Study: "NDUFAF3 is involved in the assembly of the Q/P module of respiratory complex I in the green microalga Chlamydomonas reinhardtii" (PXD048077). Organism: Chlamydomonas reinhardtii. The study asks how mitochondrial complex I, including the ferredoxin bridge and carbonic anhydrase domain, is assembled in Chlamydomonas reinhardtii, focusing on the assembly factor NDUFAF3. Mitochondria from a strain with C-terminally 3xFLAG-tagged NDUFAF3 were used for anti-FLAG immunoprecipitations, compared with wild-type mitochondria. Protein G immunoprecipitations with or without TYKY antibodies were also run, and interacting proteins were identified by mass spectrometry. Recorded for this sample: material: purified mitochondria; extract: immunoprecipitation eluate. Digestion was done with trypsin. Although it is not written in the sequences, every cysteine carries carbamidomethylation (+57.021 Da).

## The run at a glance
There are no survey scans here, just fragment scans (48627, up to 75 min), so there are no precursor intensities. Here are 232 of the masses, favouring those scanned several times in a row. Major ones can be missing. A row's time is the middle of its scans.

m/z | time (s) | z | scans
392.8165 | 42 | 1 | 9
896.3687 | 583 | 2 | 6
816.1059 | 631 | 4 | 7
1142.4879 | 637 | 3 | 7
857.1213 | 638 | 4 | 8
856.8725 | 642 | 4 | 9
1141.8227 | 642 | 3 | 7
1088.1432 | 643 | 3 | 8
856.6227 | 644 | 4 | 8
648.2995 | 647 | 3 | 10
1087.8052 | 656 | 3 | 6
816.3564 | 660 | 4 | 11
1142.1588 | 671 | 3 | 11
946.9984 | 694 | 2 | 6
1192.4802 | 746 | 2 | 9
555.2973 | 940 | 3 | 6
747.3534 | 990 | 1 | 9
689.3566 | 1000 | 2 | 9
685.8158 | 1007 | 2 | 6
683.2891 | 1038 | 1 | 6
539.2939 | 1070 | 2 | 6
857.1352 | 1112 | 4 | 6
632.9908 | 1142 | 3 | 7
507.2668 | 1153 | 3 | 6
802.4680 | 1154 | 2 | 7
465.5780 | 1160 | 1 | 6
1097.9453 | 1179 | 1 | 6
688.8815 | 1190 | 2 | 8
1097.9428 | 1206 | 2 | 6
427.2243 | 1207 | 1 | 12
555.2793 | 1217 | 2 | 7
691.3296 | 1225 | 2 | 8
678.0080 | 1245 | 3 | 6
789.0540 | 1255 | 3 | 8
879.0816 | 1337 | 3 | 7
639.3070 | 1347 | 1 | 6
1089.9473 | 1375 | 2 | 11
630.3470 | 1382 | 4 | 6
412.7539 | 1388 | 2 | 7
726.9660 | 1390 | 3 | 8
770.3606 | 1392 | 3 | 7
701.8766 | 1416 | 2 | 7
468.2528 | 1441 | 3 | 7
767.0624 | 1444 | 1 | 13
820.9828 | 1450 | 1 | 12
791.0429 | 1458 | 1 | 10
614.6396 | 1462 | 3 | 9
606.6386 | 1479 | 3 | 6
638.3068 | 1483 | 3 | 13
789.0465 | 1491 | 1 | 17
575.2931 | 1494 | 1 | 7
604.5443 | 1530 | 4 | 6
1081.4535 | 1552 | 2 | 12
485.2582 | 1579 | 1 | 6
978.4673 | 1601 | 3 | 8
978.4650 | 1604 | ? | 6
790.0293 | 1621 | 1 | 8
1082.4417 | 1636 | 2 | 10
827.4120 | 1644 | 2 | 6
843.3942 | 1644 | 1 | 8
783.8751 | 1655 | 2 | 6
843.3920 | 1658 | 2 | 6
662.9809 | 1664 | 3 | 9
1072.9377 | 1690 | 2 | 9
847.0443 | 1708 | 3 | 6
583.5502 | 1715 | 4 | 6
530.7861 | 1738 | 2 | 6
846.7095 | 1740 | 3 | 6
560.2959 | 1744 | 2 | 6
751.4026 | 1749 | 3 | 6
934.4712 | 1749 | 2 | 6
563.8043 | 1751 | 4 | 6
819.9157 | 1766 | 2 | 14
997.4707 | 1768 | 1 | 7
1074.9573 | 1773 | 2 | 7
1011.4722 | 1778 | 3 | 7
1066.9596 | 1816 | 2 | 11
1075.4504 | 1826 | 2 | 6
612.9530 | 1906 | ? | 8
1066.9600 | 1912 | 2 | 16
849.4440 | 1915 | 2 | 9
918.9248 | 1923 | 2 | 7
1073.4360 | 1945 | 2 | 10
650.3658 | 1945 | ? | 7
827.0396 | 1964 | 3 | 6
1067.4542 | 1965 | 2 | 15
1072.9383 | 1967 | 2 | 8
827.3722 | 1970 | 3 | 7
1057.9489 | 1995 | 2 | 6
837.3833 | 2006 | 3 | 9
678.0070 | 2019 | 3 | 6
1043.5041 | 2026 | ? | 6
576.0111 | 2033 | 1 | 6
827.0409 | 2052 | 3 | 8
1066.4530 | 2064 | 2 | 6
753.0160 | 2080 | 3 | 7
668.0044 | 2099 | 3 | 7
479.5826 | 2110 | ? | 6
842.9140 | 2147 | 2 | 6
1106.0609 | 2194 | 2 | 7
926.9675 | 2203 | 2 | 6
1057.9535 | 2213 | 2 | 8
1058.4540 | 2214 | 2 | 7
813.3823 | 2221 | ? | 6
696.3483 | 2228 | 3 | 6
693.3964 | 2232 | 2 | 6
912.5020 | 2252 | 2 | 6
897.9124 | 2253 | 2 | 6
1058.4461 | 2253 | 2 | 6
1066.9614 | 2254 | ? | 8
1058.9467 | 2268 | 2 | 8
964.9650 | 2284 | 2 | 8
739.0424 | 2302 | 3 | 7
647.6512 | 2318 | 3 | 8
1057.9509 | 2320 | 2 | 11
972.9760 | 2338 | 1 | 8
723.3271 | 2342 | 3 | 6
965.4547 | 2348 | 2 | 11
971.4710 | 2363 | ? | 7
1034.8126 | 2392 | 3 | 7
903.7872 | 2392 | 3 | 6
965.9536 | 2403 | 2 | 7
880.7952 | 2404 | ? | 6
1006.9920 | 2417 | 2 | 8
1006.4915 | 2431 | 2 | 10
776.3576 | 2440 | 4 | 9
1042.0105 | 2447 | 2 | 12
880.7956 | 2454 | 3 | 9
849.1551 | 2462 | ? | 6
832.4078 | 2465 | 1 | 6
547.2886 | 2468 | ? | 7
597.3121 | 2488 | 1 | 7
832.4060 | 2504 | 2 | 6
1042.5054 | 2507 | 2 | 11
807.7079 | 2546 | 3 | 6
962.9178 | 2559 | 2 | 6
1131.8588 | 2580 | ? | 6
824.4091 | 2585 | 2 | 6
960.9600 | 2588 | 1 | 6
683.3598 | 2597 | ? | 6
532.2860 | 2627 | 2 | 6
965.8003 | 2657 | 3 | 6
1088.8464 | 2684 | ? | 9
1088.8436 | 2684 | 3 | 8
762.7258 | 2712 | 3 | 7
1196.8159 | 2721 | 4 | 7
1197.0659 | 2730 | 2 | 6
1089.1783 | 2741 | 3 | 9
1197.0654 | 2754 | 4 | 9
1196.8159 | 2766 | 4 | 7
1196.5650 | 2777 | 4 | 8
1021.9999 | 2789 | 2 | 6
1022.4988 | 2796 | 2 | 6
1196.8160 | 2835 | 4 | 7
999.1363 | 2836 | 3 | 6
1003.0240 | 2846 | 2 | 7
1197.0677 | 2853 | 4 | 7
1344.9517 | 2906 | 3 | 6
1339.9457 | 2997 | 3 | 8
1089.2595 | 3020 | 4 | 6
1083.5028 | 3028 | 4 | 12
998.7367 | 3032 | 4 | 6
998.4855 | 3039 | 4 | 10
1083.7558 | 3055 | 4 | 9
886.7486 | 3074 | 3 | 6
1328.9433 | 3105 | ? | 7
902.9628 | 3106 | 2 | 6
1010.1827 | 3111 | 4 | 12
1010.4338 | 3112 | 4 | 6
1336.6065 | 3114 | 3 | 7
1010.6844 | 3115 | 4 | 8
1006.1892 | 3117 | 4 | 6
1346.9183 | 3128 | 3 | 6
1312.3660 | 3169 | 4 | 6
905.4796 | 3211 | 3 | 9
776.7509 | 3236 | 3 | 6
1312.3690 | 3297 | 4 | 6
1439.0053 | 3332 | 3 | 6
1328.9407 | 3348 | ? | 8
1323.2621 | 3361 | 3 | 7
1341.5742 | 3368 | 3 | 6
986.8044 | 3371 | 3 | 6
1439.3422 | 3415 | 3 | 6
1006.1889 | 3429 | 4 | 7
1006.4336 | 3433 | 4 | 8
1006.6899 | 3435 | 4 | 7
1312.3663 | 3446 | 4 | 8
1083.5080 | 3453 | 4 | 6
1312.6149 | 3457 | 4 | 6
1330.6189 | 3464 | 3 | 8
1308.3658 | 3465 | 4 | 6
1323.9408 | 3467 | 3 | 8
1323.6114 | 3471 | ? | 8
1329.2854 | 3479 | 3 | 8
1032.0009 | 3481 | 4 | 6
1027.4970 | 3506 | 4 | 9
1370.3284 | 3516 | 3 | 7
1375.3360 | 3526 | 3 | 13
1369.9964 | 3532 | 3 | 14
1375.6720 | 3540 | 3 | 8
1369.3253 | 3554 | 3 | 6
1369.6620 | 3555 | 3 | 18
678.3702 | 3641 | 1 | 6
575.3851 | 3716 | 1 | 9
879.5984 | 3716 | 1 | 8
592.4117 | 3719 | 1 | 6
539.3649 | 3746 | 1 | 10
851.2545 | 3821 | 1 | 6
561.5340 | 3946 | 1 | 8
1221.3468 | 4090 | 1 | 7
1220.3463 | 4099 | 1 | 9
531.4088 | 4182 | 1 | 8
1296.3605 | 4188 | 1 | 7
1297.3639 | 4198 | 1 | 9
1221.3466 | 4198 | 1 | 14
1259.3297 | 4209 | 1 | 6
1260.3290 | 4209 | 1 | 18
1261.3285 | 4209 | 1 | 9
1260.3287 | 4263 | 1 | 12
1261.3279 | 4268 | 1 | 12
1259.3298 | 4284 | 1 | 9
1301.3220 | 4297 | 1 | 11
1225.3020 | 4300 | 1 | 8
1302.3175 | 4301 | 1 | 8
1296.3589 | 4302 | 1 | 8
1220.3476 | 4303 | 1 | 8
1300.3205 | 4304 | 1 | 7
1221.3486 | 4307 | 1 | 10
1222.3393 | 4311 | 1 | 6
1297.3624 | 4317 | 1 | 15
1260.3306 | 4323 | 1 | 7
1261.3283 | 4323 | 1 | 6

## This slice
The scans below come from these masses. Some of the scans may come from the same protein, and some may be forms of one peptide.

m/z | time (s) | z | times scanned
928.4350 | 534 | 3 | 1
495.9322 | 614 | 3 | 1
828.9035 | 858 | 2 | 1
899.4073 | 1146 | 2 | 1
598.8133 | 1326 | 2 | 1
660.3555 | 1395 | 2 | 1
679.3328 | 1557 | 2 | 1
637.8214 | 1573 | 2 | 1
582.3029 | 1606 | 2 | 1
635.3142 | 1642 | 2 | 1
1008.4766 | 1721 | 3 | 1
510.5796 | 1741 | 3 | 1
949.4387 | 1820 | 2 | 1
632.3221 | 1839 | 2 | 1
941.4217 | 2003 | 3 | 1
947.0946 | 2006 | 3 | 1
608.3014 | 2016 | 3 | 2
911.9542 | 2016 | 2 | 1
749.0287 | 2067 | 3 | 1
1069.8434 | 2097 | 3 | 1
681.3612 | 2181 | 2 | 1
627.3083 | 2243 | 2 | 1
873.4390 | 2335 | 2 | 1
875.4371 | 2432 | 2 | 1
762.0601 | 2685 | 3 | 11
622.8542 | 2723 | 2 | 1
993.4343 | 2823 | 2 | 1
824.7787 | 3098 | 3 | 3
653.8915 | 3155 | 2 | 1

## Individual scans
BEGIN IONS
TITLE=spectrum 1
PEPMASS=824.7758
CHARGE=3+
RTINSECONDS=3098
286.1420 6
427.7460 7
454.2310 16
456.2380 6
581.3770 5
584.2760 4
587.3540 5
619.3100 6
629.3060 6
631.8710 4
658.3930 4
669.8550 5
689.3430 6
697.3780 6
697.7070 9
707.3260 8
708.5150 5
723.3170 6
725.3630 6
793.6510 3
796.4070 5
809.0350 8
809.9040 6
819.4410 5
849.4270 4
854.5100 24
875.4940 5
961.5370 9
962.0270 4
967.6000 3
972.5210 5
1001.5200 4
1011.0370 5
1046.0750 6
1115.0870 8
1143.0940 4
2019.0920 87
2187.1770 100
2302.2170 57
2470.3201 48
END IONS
Candidate peptides:
- GIDPAPGDESARLPELPVALLDAR (0.90)
From: Large ribosomal subunit protein bL21m (CHLRE_09g388550v5, A0A2K3DDN8)
Ions assigned: 2187.1770 [y21] | 2019.0920 [y19] | 2302.2170 [y22] | 854.5100 [y8] | 454.2310 [b5] | 961.5370 [y18(2+)] | 809.9040 [b16(2+)] | 286.1420 [b3] | 723.3170 [b8] | 875.4940 [y16(2+)] | 587.3540 [y5] | 1001.5200 [y19-17(2+)] | 1143.0940 [y22-17(2+)] | 658.3930 [y6] | 849.4270 [b17-18(2+)] | 967.6000 [y9]

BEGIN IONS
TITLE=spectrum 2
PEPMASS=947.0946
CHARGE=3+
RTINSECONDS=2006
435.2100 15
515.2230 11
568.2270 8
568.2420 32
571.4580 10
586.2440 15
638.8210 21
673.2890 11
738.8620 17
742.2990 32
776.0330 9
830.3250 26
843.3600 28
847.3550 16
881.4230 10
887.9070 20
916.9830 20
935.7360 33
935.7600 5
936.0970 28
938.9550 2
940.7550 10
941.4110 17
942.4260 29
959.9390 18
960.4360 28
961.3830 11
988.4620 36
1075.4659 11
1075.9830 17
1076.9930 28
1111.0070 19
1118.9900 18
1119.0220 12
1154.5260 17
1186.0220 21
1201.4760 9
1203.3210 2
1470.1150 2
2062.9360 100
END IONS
Candidate peptides:
- QTSGASASSSGGSGPGSEADDIKQLEEMR (0.90)
From: Uncharacterized protein (CHLRE_12g521050v5, A0A2K3D424)
Ions assigned: 2062.9360 [y20] | 988.4620 [y19(2+)] | 960.4360 [y18(2+) M+1] | 638.8210 [y10(2+)] | 887.9070 [y16(2+)] | 959.9390 [y18(2+)] | 1118.9900 [y22(2+)] | 941.4110 [parent-17(3+)] | 738.8620 [y12(2+)] | 1154.5260 [y23(2+)] | 847.3550 [b10-17] | 435.2100 [y3] | 586.2440 [b7-17] | 961.3830 [b12-17] | 1075.4659 [y21(2+)] | 673.2890 [b8-17]

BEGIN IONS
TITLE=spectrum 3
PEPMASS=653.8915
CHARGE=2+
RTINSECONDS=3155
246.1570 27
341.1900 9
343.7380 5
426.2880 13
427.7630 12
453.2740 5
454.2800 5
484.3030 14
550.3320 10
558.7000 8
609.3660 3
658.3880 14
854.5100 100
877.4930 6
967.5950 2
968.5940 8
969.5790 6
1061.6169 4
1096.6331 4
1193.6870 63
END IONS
Compared with scan 1, the neutral mass is about 1165.54 Da lighter. Recurring here: that scan's y6, y8 and y9.
Candidate peptides:
- LPELPVALLDAR (0.99)
From: Large ribosomal subunit protein bL21m (CHLRE_09g388550v5, A0A2K3DDN8)
Ions assigned: 854.5100 [y8] | 1193.6870 [y11] | 246.1570 [y2] | 484.3030 [y9(2+)] | 658.3880 [y6] | 427.7630 [y8(2+)] | 550.3320 [b5] | 453.2740 [b4] | 1061.6169 [b10] | 1096.6331 [y10] | 609.3660 [internal PVALLD] | 967.5950 [y9]

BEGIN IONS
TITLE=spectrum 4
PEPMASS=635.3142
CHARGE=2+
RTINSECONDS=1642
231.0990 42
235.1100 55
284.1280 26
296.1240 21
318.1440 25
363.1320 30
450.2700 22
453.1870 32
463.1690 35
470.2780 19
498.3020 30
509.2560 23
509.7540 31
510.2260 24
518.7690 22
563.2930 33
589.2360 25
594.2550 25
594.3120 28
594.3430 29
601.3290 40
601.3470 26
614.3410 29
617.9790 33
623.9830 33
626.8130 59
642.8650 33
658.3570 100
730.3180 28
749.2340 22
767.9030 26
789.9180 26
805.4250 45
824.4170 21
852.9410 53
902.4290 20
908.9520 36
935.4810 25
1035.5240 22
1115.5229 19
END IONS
Candidate peptides:
- YATEFGM(+15.99)PLPK (0.90)
From: Uncharacterized protein (CHLRE_12g521050v5, A0A2K3D424)
Ions assigned: 658.3570 [y6] | 235.1100 [b2] | 805.4250 [y7] | 601.3290 [y5] | 509.7540 [y9-17(2+)] | 318.1440 [b3-18] | 594.2550 [b5-18] | 509.2560 [y9-18(2+)] | 1035.5240 [y9]

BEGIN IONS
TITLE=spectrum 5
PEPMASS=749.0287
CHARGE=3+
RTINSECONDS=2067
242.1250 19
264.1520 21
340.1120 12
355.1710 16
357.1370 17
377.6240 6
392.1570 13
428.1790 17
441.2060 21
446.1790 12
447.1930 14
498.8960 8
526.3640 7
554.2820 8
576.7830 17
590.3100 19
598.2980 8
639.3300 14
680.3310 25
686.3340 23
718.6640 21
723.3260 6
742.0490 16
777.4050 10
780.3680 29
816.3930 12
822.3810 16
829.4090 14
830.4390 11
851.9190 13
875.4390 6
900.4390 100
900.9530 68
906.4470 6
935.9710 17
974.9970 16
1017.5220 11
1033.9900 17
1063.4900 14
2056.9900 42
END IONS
Candidate peptides:
- STADAPACVVHLAATGDQTFGR (0.90)
From: Uncharacterized protein (CHLRE_02g076150v5, A0A2K3E074)
Ions assigned: 900.4390 [y17(2+)] | 2056.9900 [y20] | 780.3680 [y7] | 686.3340 [y20(3+)] | 441.2060 [y8(2+)] | 590.3100 [y5-18] | 935.9710 [y18(2+)] | 357.1370 [b4-18] | 428.1790 [b5-18] | 851.9190 [y16(2+)] | 816.3930 [y15(2+)]

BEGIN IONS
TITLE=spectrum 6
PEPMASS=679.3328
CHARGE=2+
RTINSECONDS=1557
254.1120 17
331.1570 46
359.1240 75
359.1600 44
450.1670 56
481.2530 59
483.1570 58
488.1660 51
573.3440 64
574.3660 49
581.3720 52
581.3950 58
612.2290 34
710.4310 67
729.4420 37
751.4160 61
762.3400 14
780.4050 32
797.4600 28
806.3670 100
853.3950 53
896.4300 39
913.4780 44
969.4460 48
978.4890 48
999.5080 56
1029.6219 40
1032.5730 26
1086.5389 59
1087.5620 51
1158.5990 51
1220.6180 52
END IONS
Candidate peptides:
- (+42.01)-ASASSDSEPLPVR (0.90)
From: PPPDE domain-containing protein (CHLRE_16g662450v5, A0A2K3CTN3)
Ions assigned: 710.4310 [y6] | 1086.5389 [y10] | 999.5080 [y9] | 581.3720 [y5] | 359.1600 [b4] | 797.4600 [y7] | 254.1120 [b3-18]

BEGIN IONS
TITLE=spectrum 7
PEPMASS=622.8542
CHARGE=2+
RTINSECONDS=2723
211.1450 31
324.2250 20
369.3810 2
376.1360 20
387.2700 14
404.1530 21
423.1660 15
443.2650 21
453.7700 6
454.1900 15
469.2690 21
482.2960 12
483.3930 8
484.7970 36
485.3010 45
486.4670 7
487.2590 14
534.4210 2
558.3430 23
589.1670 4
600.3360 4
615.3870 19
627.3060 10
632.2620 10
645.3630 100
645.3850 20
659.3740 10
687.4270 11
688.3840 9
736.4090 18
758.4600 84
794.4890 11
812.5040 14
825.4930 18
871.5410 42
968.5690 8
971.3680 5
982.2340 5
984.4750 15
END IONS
Candidate peptides:
- FEPLLSALAQR (0.99)
From: Uncharacterized protein (CHLRE_03g156350v5, A0A2K3DW29)
Ions assigned: 645.3630 [y6] | 758.4600 [y7] | 871.5410 [y8] | 484.7970 [y9(2+)] | 211.1450 [internal PL] | 558.3430 [y5] | 487.2590 [b4] | 600.3360 [b5]

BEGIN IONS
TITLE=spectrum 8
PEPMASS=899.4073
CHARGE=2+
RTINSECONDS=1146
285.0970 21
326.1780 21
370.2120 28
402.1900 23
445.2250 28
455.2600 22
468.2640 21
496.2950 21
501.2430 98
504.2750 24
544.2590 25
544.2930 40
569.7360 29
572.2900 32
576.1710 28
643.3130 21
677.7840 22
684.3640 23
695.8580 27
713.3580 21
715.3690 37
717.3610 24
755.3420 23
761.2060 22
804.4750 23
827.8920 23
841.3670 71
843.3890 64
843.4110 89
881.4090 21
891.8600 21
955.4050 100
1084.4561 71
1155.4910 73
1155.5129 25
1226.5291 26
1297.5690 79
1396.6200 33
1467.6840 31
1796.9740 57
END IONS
Candidate peptides:
- GMAAAVAAAEGGSSSSSSSGR (0.90)
From: Uncharacterized protein (CHLRE_02g076150v5, A0A2K3E074)
Ions assigned: 955.4050 [y11] | 501.2430 [b6] | 843.4110 [b10] | 1297.5690 [y15] | 1155.4910 [y13] | 1084.4561 [y12] | 841.3670 [y9] | 544.2930 [a7] | 1396.6200 [y16] | 572.2900 [b7] | 1467.6840 [y17] | 569.7360 [y13-17(2+)] | 1226.5291 [y14] | 643.3130 [b8]

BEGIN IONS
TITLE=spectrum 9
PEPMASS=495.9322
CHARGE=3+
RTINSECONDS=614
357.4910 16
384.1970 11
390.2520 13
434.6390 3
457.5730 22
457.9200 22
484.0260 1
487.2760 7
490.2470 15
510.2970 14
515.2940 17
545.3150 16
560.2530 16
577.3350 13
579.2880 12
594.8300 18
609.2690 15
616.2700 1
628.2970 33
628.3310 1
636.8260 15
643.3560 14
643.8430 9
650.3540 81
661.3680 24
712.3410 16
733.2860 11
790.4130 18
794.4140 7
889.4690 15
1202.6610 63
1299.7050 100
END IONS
Candidate peptides:
- DAPNAKVEEAASKR (0.90)
From: Uncharacterized protein (CHLRE_01g055550v5, A8JCS0)
Ions assigned: 1299.7050 [y12] | 650.3540 [y12(2+)] | 1202.6610 [y11] | 661.3680 [y6] | 790.4130 [y7] | 515.2940 [y5-17] | 490.2470 [parent-17(3+)] | 889.4690 [y8] | 643.3560 [y6-18] | 390.2520 [y3] | 579.2880 [b6-18]

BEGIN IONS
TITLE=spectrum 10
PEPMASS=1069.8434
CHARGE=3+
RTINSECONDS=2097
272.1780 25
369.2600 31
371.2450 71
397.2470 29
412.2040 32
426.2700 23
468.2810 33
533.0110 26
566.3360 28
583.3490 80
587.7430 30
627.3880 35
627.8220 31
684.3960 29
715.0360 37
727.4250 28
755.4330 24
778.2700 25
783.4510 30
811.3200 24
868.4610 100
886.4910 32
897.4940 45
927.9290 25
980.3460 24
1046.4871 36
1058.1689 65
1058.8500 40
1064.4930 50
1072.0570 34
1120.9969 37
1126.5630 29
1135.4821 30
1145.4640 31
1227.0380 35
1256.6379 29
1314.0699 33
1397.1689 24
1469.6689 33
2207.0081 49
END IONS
Candidate peptides:
- LSTLPATAMDTGSSTDGGFGSGGGGGAGGGGAQVVPR (0.60)
From: Uncharacterized protein (CHLRE_03g156350v5, A0A2K3DW29), if the peptide is right
Ions assigned: 868.4610 [b9-18] | 583.3490 [b6] | 371.2450 [y3] | 2207.0081 [y27] | 897.4940 [y10] | 1227.0380 [y29(2+)] | 783.4510 [y8] | 397.2470 [b4-18] | 684.3960 [b7] | 755.4330 [b8]

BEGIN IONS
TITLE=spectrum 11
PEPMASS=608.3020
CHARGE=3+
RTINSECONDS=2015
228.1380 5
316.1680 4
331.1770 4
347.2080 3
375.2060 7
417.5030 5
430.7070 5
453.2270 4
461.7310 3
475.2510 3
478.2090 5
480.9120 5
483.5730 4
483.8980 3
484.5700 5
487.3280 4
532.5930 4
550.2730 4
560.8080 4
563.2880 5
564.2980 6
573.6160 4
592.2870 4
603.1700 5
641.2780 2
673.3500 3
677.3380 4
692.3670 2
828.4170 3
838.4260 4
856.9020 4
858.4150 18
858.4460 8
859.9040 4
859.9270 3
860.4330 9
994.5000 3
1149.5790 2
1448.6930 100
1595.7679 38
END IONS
Candidate peptides:
- NLFPGGEHLPASPAMER (0.55)
From: Uncharacterized protein (CHLRE_12g521050v5, A0A2K3D424), if the peptide is right
Ions assigned: 1448.6930 [y14] | 1595.7679 [y15] | 858.4150 [y8] | 375.2060 [b3] | 478.2090 [internal PGGEH] | 228.1380 [b2] | 532.5930 [y15(3+)] | 483.5730 [y14(3+)] | 347.2080 [a3]

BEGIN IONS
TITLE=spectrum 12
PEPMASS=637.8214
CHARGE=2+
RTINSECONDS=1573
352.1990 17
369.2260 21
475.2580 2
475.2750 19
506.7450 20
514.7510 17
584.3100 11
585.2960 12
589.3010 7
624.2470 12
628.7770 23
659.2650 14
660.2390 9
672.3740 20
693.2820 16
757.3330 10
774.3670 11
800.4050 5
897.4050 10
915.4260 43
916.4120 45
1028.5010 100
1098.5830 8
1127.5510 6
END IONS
Candidate peptides:
- FVLDDTTNPPR (0.99)
From: 2'-phosphotransferase (CHLRE_03g193250v5, A0A2K3DYH6)
Ions assigned: 1028.5010 [y9] | 915.4260 [y8] | 369.2260 [y3] | 514.7510 [y9(2+)] | 352.1990 [y3-17] | 584.3100 [y5] | 774.3670 [b7-18] | 897.4050 [y8-18] | 1127.5510 [y10] | 800.4050 [y7] | 475.2580 [b4]

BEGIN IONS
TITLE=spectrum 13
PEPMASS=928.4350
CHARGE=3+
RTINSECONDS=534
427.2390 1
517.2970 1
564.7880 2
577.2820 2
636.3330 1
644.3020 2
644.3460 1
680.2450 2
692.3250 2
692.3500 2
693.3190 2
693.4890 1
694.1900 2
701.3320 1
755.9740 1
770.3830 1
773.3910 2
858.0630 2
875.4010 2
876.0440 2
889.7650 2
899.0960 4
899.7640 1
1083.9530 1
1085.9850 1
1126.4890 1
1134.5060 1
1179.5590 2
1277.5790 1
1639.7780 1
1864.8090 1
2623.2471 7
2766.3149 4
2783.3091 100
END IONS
Candidate peptides:
- LTGRGEQQQQQQQQQDEEQRQAAA (0.60)
From: Large ribosomal subunit protein bL21m (CHLRE_09g388550v5, A0A2K3DDN8), if the peptide is right
Ions assigned: 2783.3091 [parent] | 2623.2471 [b22] | 773.3910 [y7] | 875.4010 [b15-17(2+)] | 692.3250 [y12-18(2+)] | 1134.5060 [b19(2+)] | 644.3460 [y6] | 701.3320 [y12(2+)]

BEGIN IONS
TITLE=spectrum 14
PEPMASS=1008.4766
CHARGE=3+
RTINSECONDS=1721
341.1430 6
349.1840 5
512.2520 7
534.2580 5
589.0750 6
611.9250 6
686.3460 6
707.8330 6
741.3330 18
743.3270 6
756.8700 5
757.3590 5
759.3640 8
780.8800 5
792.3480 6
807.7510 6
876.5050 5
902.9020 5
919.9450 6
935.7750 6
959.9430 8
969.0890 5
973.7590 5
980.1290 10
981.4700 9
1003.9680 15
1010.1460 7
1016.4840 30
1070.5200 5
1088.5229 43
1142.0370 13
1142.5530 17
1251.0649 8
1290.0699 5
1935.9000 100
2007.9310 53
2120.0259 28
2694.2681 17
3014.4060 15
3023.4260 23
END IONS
Candidate peptides:
- SLEPQDAYLAPSSQQQQQQQQQYAMK (0.90)
From: Uncharacterized protein (CHLRE_03g156350v5, A0A2K3DW29)
Ions assigned: 1935.9000 [y16] | 1088.5229 [b10] | 2120.0259 [y18] | 3023.4260 [parent] | 741.3330 [b7] | 2694.2681 [y23] | 1003.9680 [y17(2+)] | 1142.0370 [y19(2+)] | 959.9430 [y16-17(2+)] | 512.2520 [y4] | 341.1430 [internal PQD] | 349.1840 [y3] | 1070.5200 [b10-18]

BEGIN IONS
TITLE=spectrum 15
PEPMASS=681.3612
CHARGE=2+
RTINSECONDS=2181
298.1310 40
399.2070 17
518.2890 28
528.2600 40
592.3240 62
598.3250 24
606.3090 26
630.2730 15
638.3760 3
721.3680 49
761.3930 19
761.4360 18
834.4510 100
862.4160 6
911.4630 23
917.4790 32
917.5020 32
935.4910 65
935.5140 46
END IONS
Candidate peptides:
- (+42.01)-VADVTLESAMKR (0.90)
From: Uncharacterized protein (CHLRE_02g142126v5, A8JDK1)
Ions assigned: 834.4510 [y7] | 935.4910 [y8] | 592.3240 [y5] | 721.3680 [y6] | 528.2600 [b5] | 917.4790 [y8-18]

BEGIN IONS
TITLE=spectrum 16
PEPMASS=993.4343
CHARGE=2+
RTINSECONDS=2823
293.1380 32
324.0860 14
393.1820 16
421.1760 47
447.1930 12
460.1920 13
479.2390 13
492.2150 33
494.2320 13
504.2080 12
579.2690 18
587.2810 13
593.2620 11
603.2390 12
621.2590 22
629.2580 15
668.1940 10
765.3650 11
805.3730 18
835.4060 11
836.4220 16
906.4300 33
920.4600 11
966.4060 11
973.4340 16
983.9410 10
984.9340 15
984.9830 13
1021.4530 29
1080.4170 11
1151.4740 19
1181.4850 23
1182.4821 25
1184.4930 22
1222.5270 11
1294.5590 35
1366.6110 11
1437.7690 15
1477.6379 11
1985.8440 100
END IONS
Candidate peptides:
- SGFEAEALCDAAANWMSR (0.99)
From: Uncharacterized protein (CHLRE_03g156350v5, A0A2K3DW29)
Ions assigned: 1985.8440 [parent] | 421.1760 [b4] | 1294.5590 [y11] | 906.4300 [y8] | 492.2150 [b5] | 1021.4530 [y9] | 1182.4821 [y10 M+1] | 1181.4850 [y10] | 621.2590 [b6] | 1151.4740 [b11] | 579.2690 [y4] | 805.3730 [b8] | 984.9340 [parent-17(2+)] | 603.2390 [b6-18] | 1080.4170 [b10] | 1477.6379 [y13-17] | 1222.5270 [b12] | 593.2620 [a6]

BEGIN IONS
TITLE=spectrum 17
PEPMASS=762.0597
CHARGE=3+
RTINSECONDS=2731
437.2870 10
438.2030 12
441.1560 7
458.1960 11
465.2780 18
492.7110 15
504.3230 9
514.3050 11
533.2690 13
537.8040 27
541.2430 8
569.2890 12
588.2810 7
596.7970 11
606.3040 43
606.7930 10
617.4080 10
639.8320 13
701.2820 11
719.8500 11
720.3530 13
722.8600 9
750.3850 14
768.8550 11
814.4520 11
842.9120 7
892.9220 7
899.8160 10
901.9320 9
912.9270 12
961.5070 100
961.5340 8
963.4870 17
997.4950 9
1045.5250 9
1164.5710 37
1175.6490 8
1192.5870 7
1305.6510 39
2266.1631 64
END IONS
Candidate peptides: no confident match

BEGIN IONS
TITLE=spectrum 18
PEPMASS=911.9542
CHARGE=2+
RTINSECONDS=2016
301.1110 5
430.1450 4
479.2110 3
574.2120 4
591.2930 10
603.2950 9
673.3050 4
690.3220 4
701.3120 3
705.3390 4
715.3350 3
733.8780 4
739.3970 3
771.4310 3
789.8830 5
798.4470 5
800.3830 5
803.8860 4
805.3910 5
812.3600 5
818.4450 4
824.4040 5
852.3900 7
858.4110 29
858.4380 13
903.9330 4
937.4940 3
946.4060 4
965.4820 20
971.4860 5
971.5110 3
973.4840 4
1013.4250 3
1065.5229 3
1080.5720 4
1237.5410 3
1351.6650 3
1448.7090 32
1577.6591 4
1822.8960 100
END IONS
Candidate peptides:
- NLFPGGEHLPASPAMER (0.90)
From: Uncharacterized protein (CHLRE_12g521050v5, A0A2K3D424)
Ions assigned: 1822.8960 [parent] | 1448.7090 [y14] | 858.4110 [y8] | 965.4820 [b9] | 603.2950 [y5] | 852.3900 [b8] | 824.4040 [a8] | 789.8830 [y15-17(2+)] | 971.4860 [y9] | 673.3050 [y6-17] | 690.3220 [y6] | 715.3350 [b7] | 1351.6650 [y13]

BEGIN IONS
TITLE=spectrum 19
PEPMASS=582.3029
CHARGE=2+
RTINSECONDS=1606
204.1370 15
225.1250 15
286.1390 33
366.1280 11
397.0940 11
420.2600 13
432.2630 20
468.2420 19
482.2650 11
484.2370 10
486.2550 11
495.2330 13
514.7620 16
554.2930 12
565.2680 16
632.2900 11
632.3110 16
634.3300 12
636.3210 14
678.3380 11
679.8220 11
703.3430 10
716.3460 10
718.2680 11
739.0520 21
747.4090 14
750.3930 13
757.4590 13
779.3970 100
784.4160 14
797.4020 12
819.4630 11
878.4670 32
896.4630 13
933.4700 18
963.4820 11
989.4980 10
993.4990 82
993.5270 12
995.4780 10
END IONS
Candidate peptides:
- VADVTLESAMK (0.99)
From: Uncharacterized protein (CHLRE_02g142126v5, A8JDK1)
Ions assigned: 779.3970 [y7] | 993.4990 [y9] | 286.1390 [b3] | 878.4670 [y8] | 468.2420 [b5-18] | 565.2680 [y5] | 797.4020 [b8-18] | 486.2550 [b5] | 678.3380 [y6]

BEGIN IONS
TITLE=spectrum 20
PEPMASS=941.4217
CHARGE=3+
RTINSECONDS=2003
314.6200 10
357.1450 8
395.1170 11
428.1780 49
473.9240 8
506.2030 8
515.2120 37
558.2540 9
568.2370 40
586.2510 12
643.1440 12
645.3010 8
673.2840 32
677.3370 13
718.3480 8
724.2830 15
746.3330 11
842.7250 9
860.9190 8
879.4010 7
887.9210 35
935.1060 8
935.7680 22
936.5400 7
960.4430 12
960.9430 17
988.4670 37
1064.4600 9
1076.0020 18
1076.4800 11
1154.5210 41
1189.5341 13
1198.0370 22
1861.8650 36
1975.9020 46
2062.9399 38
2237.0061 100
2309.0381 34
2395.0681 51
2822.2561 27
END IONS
Against scan 2, this peptide measures about 17.02 Da lighter. Shared peaks include that scan's y16(2+), y19(2+), y20 and y23(2+).
Candidate peptides:
- (-17.03)-QTSGASASSSGGSGPGSEADDIKQLEEMR (0.90)
From: Uncharacterized protein (CHLRE_12g521050v5, A0A2K3D424)
Ions assigned: 2237.0061 [y22] | 2395.0681 [y24] | 428.1780 [b5] | 1975.9020 [y19] | 1154.5210 [y23(2+)] | 568.2370 [b7-18] | 2062.9399 [y20] | 988.4670 [y19(2+)] | 515.2120 [b6] | 1861.8650 [y17] | 887.9210 [y16(2+)] | 673.2840 [b8] | 2822.2561 [parent] | 1198.0370 [y24(2+)] | 1189.5341 [y24-17(2+)] | 677.3370 [y5] | 586.2510 [b7] | 558.2540 [a7] | 1064.4600 [b24-18(2+)] | 357.1450 [b4] | 879.4010 [y16-17(2+)]

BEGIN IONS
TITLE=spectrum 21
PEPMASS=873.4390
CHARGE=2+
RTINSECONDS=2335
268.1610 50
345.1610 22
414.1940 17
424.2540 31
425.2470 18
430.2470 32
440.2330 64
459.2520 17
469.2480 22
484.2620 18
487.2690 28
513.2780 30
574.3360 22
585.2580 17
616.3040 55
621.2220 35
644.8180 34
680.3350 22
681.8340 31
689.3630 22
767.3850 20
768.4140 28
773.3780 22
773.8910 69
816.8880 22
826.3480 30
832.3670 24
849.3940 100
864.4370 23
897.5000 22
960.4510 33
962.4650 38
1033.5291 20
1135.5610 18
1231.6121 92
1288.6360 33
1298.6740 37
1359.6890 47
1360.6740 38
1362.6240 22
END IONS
Candidate peptides:
- LSWAGPTALCDQTGLR (0.99)
From: Uncharacterized protein (CHLRE_12g521050v5, A0A2K3D424)
Ions assigned: 849.3940 [y7] | 1231.6121 [y11] | 440.2330 [b4-18] | 616.3040 [y11(2+)] | 1359.6890 [y13] | 962.4650 [y8] | 644.8180 [y12(2+)] | 1288.6360 [y12] | 832.3670 [y7-17] | 864.4370 [parent-18(2+)] | 773.3780 [y14(2+)] | 574.3360 [y5] | 816.8880 [y15(2+)] | 897.5000 [b9] | 345.1610 [internal ALC] | 680.3350 [y13(2+)] | 689.3630 [y6] | 1033.5291 [y9]

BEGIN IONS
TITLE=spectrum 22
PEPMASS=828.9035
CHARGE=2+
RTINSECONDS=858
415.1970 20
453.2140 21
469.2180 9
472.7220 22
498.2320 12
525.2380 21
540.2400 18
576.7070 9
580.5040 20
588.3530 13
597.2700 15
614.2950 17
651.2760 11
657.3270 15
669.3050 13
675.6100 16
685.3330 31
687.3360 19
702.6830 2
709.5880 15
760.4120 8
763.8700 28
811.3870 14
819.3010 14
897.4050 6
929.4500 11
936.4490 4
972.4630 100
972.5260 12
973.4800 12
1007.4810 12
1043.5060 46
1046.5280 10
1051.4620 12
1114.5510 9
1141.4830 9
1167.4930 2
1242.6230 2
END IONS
Candidate peptides:
- AQSQQAAPDDGATLGAR (0.85)
From: Uncharacterized protein (CHLRE_03g156350v5, A0A2K3DW29)
Ions assigned: 972.4630 [y10] | 1043.5060 [y11] | 685.3330 [b7] | 525.2380 [b5-18] | 415.1970 [b4] | 614.2950 [b6] | 597.2700 [b6-17] | 588.3530 [y6] | 1051.4620 [b11-18] | 1114.5510 [y12] | 760.4120 [y8] | 897.4050 [b9] | 1242.6230 [y13]

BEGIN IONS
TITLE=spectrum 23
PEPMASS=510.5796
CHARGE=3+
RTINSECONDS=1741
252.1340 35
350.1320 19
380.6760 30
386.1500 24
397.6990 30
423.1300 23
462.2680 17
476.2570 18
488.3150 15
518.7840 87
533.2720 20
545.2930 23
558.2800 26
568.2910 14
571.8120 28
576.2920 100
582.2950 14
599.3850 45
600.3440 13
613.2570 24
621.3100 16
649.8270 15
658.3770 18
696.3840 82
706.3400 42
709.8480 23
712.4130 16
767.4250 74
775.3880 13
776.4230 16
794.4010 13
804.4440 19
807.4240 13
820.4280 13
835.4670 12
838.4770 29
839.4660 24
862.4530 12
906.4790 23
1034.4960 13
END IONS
Candidate peptides:
- ACFDPTAAPHMLAK (0.99)
From: Peptidase M48 domain-containing protein (CHLRE_06g306650v5, A0A2K3DRD8)
Ions assigned: 576.2920 [y11(2+)] | 518.7840 [y10(2+)] | 696.3840 [y6] | 767.4250 [y7] | 838.4770 [y8] | 423.1300 [internal CFD] | 462.2680 [y4] | 649.8270 [y12(2+)]

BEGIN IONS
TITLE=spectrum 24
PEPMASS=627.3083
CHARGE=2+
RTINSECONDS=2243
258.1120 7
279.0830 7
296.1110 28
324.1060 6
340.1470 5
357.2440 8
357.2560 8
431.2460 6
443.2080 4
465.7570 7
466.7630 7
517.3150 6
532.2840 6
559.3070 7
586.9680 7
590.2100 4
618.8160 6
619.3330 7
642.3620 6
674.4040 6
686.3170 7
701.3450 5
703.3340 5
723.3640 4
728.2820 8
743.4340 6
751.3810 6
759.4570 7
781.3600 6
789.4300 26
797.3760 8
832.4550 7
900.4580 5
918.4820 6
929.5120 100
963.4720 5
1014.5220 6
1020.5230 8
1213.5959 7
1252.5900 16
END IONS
Candidate peptides:
- YATEFGMPLPK (0.85)
From: Uncharacterized protein (CHLRE_12g521050v5, A0A2K3D424)
Ions assigned: 789.4300 [y7] | 357.2440 [y3] | 642.3620 [y6] | 918.4820 [y8] | 900.4580 [y8-18]

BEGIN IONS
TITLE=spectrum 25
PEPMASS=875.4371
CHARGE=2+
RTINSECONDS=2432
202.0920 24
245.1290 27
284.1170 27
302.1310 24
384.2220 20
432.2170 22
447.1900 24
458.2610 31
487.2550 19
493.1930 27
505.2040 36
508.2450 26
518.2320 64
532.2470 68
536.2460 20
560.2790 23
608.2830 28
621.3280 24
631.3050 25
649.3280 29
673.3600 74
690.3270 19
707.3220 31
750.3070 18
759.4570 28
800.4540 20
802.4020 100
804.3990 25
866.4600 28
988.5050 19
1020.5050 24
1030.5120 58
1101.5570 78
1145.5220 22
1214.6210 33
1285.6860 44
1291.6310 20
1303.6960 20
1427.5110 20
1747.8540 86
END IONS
Candidate peptides:
- EATYALADLELQAEGR (0.99)
From: Uncharacterized protein (CHLRE_02g076150v5, A0A2K3E074)
Ions assigned: 802.4020 [y7] | 1101.5570 [y10] | 673.3600 [y6] | 518.2320 [b5-18] | 1030.5120 [y9] | 1285.6860 [y12] | 1214.6210 [y11] | 649.3280 [b6] | 631.3050 [b6-18] | 302.1310 [b3] | 447.1900 [b4-18] | 560.2790 [y5] | 432.2170 [y4]

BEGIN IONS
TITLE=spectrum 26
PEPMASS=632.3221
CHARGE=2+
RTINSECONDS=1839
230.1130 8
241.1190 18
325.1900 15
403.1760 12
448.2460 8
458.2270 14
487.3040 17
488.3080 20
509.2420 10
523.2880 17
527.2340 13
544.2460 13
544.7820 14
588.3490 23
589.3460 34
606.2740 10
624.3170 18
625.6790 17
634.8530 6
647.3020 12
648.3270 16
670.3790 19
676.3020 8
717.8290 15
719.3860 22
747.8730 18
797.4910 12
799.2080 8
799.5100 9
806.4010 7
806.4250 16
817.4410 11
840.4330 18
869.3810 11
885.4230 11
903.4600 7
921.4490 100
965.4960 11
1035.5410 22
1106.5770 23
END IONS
Candidate peptides:
- SAALDSMTGALAR (0.99)
From: SAM domain-containing protein (CHLRE_16g687182v5, A0A2K3CW56)
Ions assigned: 921.4490 [y9] | 588.3490 [y6] | 719.3860 [y7] | 487.3040 [y5] | 806.4250 [y8] | 325.1900 [b4-18] | 458.2270 [b5] | 544.7820 [y11-17(2+)] | 230.1130 [b3] | 676.3020 [b7]

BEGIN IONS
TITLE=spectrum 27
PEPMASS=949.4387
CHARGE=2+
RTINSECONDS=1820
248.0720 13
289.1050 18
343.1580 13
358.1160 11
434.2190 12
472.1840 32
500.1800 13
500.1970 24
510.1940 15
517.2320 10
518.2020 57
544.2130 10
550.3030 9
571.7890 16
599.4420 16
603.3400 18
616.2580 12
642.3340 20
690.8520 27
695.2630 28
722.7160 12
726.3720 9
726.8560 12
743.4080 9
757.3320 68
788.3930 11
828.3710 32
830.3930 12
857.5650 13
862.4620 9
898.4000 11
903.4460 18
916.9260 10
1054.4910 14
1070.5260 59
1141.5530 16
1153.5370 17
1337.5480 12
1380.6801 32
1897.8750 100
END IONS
Candidate peptides:
- SCGAAAPAAAPAGGGCPWLR (0.90)
From: PPPDE domain-containing protein (CHLRE_16g662450v5, A0A2K3CTN3)
Ions assigned: 757.3320 [b9] | 1070.5260 [y10] | 518.2020 [b6] | 1380.6801 [y14] | 828.3710 [b10] | 690.8520 [y14(2+)] | 500.1970 [b6-18] | 642.3340 [y13(2+)] | 1141.5530 [y11] | 248.0720 [b2] | 358.1160 [b4-18] | 788.3930 [y6] | 726.3720 [y15(2+)]

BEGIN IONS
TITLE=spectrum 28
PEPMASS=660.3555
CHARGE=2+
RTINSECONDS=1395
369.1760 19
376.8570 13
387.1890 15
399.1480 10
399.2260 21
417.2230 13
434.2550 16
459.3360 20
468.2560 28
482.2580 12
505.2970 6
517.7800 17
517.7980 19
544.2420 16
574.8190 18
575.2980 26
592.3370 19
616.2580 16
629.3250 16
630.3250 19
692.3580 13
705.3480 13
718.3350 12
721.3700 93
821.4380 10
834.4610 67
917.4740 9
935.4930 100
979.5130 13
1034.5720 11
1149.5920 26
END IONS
Compared with scan 15, this peptide measures about 42.01 Da lighter. The peaks in common include that scan's y6, y7 and y8.
Candidate peptides:
- VADVTLESAMKR (0.99)
From: Uncharacterized protein (CHLRE_02g142126v5, A8JDK1)
Ions assigned: 935.4930 [y8] | 721.3700 [y6] | 834.4610 [y7] | 468.2560 [y8(2+)] | 1149.5920 [y10] | 575.2980 [y10(2+)] | 517.7800 [y9(2+)] | 434.2550 [y3] | 387.1890 [internal ADVT] | 417.2230 [y3-17] | 1034.5720 [y9] | 917.4740 [y8-18] | 505.2970 [y4]

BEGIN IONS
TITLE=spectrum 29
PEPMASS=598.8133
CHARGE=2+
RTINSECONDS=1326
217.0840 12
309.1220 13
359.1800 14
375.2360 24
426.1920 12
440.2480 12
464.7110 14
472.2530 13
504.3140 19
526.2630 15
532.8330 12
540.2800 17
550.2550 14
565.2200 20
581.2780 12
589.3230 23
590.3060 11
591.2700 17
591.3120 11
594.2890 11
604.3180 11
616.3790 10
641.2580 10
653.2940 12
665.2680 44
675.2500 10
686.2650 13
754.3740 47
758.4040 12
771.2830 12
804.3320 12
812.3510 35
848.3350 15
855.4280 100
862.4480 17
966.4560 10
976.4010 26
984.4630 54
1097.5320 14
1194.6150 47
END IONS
Candidate peptides:
- VLETYTDVTR (0.99)
From: Uncharacterized protein (CHLRE_02g076150v5, A0A2K3E074)
Ions assigned: 855.4280 [y7] | 984.4630 [y8] | 754.3740 [y6] | 375.2360 [y3] | 540.2800 [y9-18(2+)] | 472.2530 [y4-18] | 591.3120 [y5] | 590.3060 [parent-17(2+)] | 966.4560 [y8-18]

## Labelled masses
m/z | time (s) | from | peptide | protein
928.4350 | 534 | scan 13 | LTGRGEQQQQQQQQQDEEQRQAAA (uncertain) | Large ribosomal subunit protein bL21m (A0A2K3DDN8), if the peptide is right
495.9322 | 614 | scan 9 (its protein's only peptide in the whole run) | DAPNAKVEEAASKR | Uncharacterized protein (A8JCS0) (rests on one peptide)
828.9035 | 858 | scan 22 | AQSQQAAPDDGATLGAR | Uncharacterized protein (A0A2K3DW29)
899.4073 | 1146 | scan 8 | GMAAAVAAAEGGSSSSSSSGR | Uncharacterized protein (A0A2K3E074)
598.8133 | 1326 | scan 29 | VLETYTDVTR | Uncharacterized protein (A0A2K3E074)
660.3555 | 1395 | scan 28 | VADVTLESAMKR | Uncharacterized protein (A8JDK1)
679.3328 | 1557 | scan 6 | (+42.01)-ASASSDSEPLPVR | PPPDE domain-containing protein (A0A2K3CTN3)
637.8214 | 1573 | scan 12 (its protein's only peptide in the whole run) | FVLDDTTNPPR | 2'-phosphotransferase (A0A2K3DYH6) (rests on one peptide)
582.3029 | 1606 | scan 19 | VADVTLESAMK | Uncharacterized protein (A8JDK1)
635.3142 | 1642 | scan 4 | YATEFGM(+15.99)PLPK | Uncharacterized protein (A0A2K3D424)
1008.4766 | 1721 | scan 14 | SLEPQDAYLAPSSQQQQQQQQQYAMK | Uncharacterized protein (A0A2K3DW29)
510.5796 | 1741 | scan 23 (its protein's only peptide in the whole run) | ACFDPTAAPHMLAK | Peptidase M48 domain-containing protein (A0A2K3DRD8) (rests on one peptide)
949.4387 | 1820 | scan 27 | SCGAAAPAAAPAGGGCPWLR | PPPDE domain-containing protein (A0A2K3CTN3)
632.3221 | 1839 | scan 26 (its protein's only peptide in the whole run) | SAALDSMTGALAR | SAM domain-containing protein (A0A2K3CW56) (rests on one peptide)
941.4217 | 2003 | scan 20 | (-17.03)-QTSGASASSSGGSGPGSEADDIKQLEEMR | Uncharacterized protein (A0A2K3D424)
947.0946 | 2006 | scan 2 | QTSGASASSSGGSGPGSEADDIKQLEEMR | Uncharacterized protein (A0A2K3D424)
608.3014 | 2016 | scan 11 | NLFPGGEHLPASPAMER (uncertain) | Uncharacterized protein (A0A2K3D424), if the peptide is right
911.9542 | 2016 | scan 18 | NLFPGGEHLPASPAMER | Uncharacterized protein (A0A2K3D424)
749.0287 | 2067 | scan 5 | STADAPACVVHLAATGDQTFGR | Uncharacterized protein (A0A2K3E074)
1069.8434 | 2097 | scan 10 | LSTLPATAMDTGSSTDGGFGSGGGGGAGGGGAQVVPR (uncertain) | Uncharacterized protein (A0A2K3DW29), if the peptide is right
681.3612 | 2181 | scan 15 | (+42.01)-VADVTLESAMKR | Uncharacterized protein (A8JDK1)
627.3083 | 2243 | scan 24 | YATEFGMPLPK | Uncharacterized protein (A0A2K3D424)
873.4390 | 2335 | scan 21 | LSWAGPTALCDQTGLR | Uncharacterized protein (A0A2K3D424)
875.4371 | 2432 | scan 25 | EATYALADLELQAEGR | Uncharacterized protein (A0A2K3E074)
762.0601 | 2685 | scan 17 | unknown | -
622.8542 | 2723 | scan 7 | FEPLLSALAQR | Uncharacterized protein (A0A2K3DW29)
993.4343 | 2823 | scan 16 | SGFEAEALCDAAANWMSR | Uncharacterized protein (A0A2K3DW29)
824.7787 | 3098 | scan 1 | GIDPAPGDESARLPELPVALLDAR | Large ribosomal subunit protein bL21m (A0A2K3DDN8)
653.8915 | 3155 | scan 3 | LPELPVALLDAR | Large ribosomal subunit protein bL21m (A0A2K3DDN8)

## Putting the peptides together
- Scans 1 and 3: 2 peptides of Large ribosomal subunit protein bL21m (CHLRE_09g388550v5, A0A2K3DDN8). These scans cover residues 317-340 of its 370 residues. Scan 13 may belong here too.
- Scans 2, 4, 18, 20, 21 and 24: 4 peptides of Uncharacterized protein (CHLRE_12g521050v5, A0A2K3D424). These scans cover residues 34-79, 195-205 and 244-259 of its 334 residues. Scan 11 may belong here too.
- Scans 5, 8, 25 and 29: 4 peptides of Uncharacterized protein (CHLRE_02g076150v5, A0A2K3E074). These scans cover residues 181-202, 379-415 and 596-605 of its 703 residues.
- Scans 6 and 27: 2 peptides of PPPDE domain-containing protein (CHLRE_16g662450v5, A0A2K3CTN3). These scans cover residues 2-14 and 423-442 of its 803 residues.
- Scans 7, 14, 16 and 22: 4 peptides of Uncharacterized protein (CHLRE_03g156350v5, A0A2K3DW29). These scans cover residues 116-132, 189-214, 481-498 and 571-581 of its 885 residues. Scan 10 may belong here too.
- Scans 15, 19 and 28: 2 peptides of Uncharacterized protein (CHLRE_02g142126v5, A8JDK1). These scans cover residues 2-13 of its 230 residues.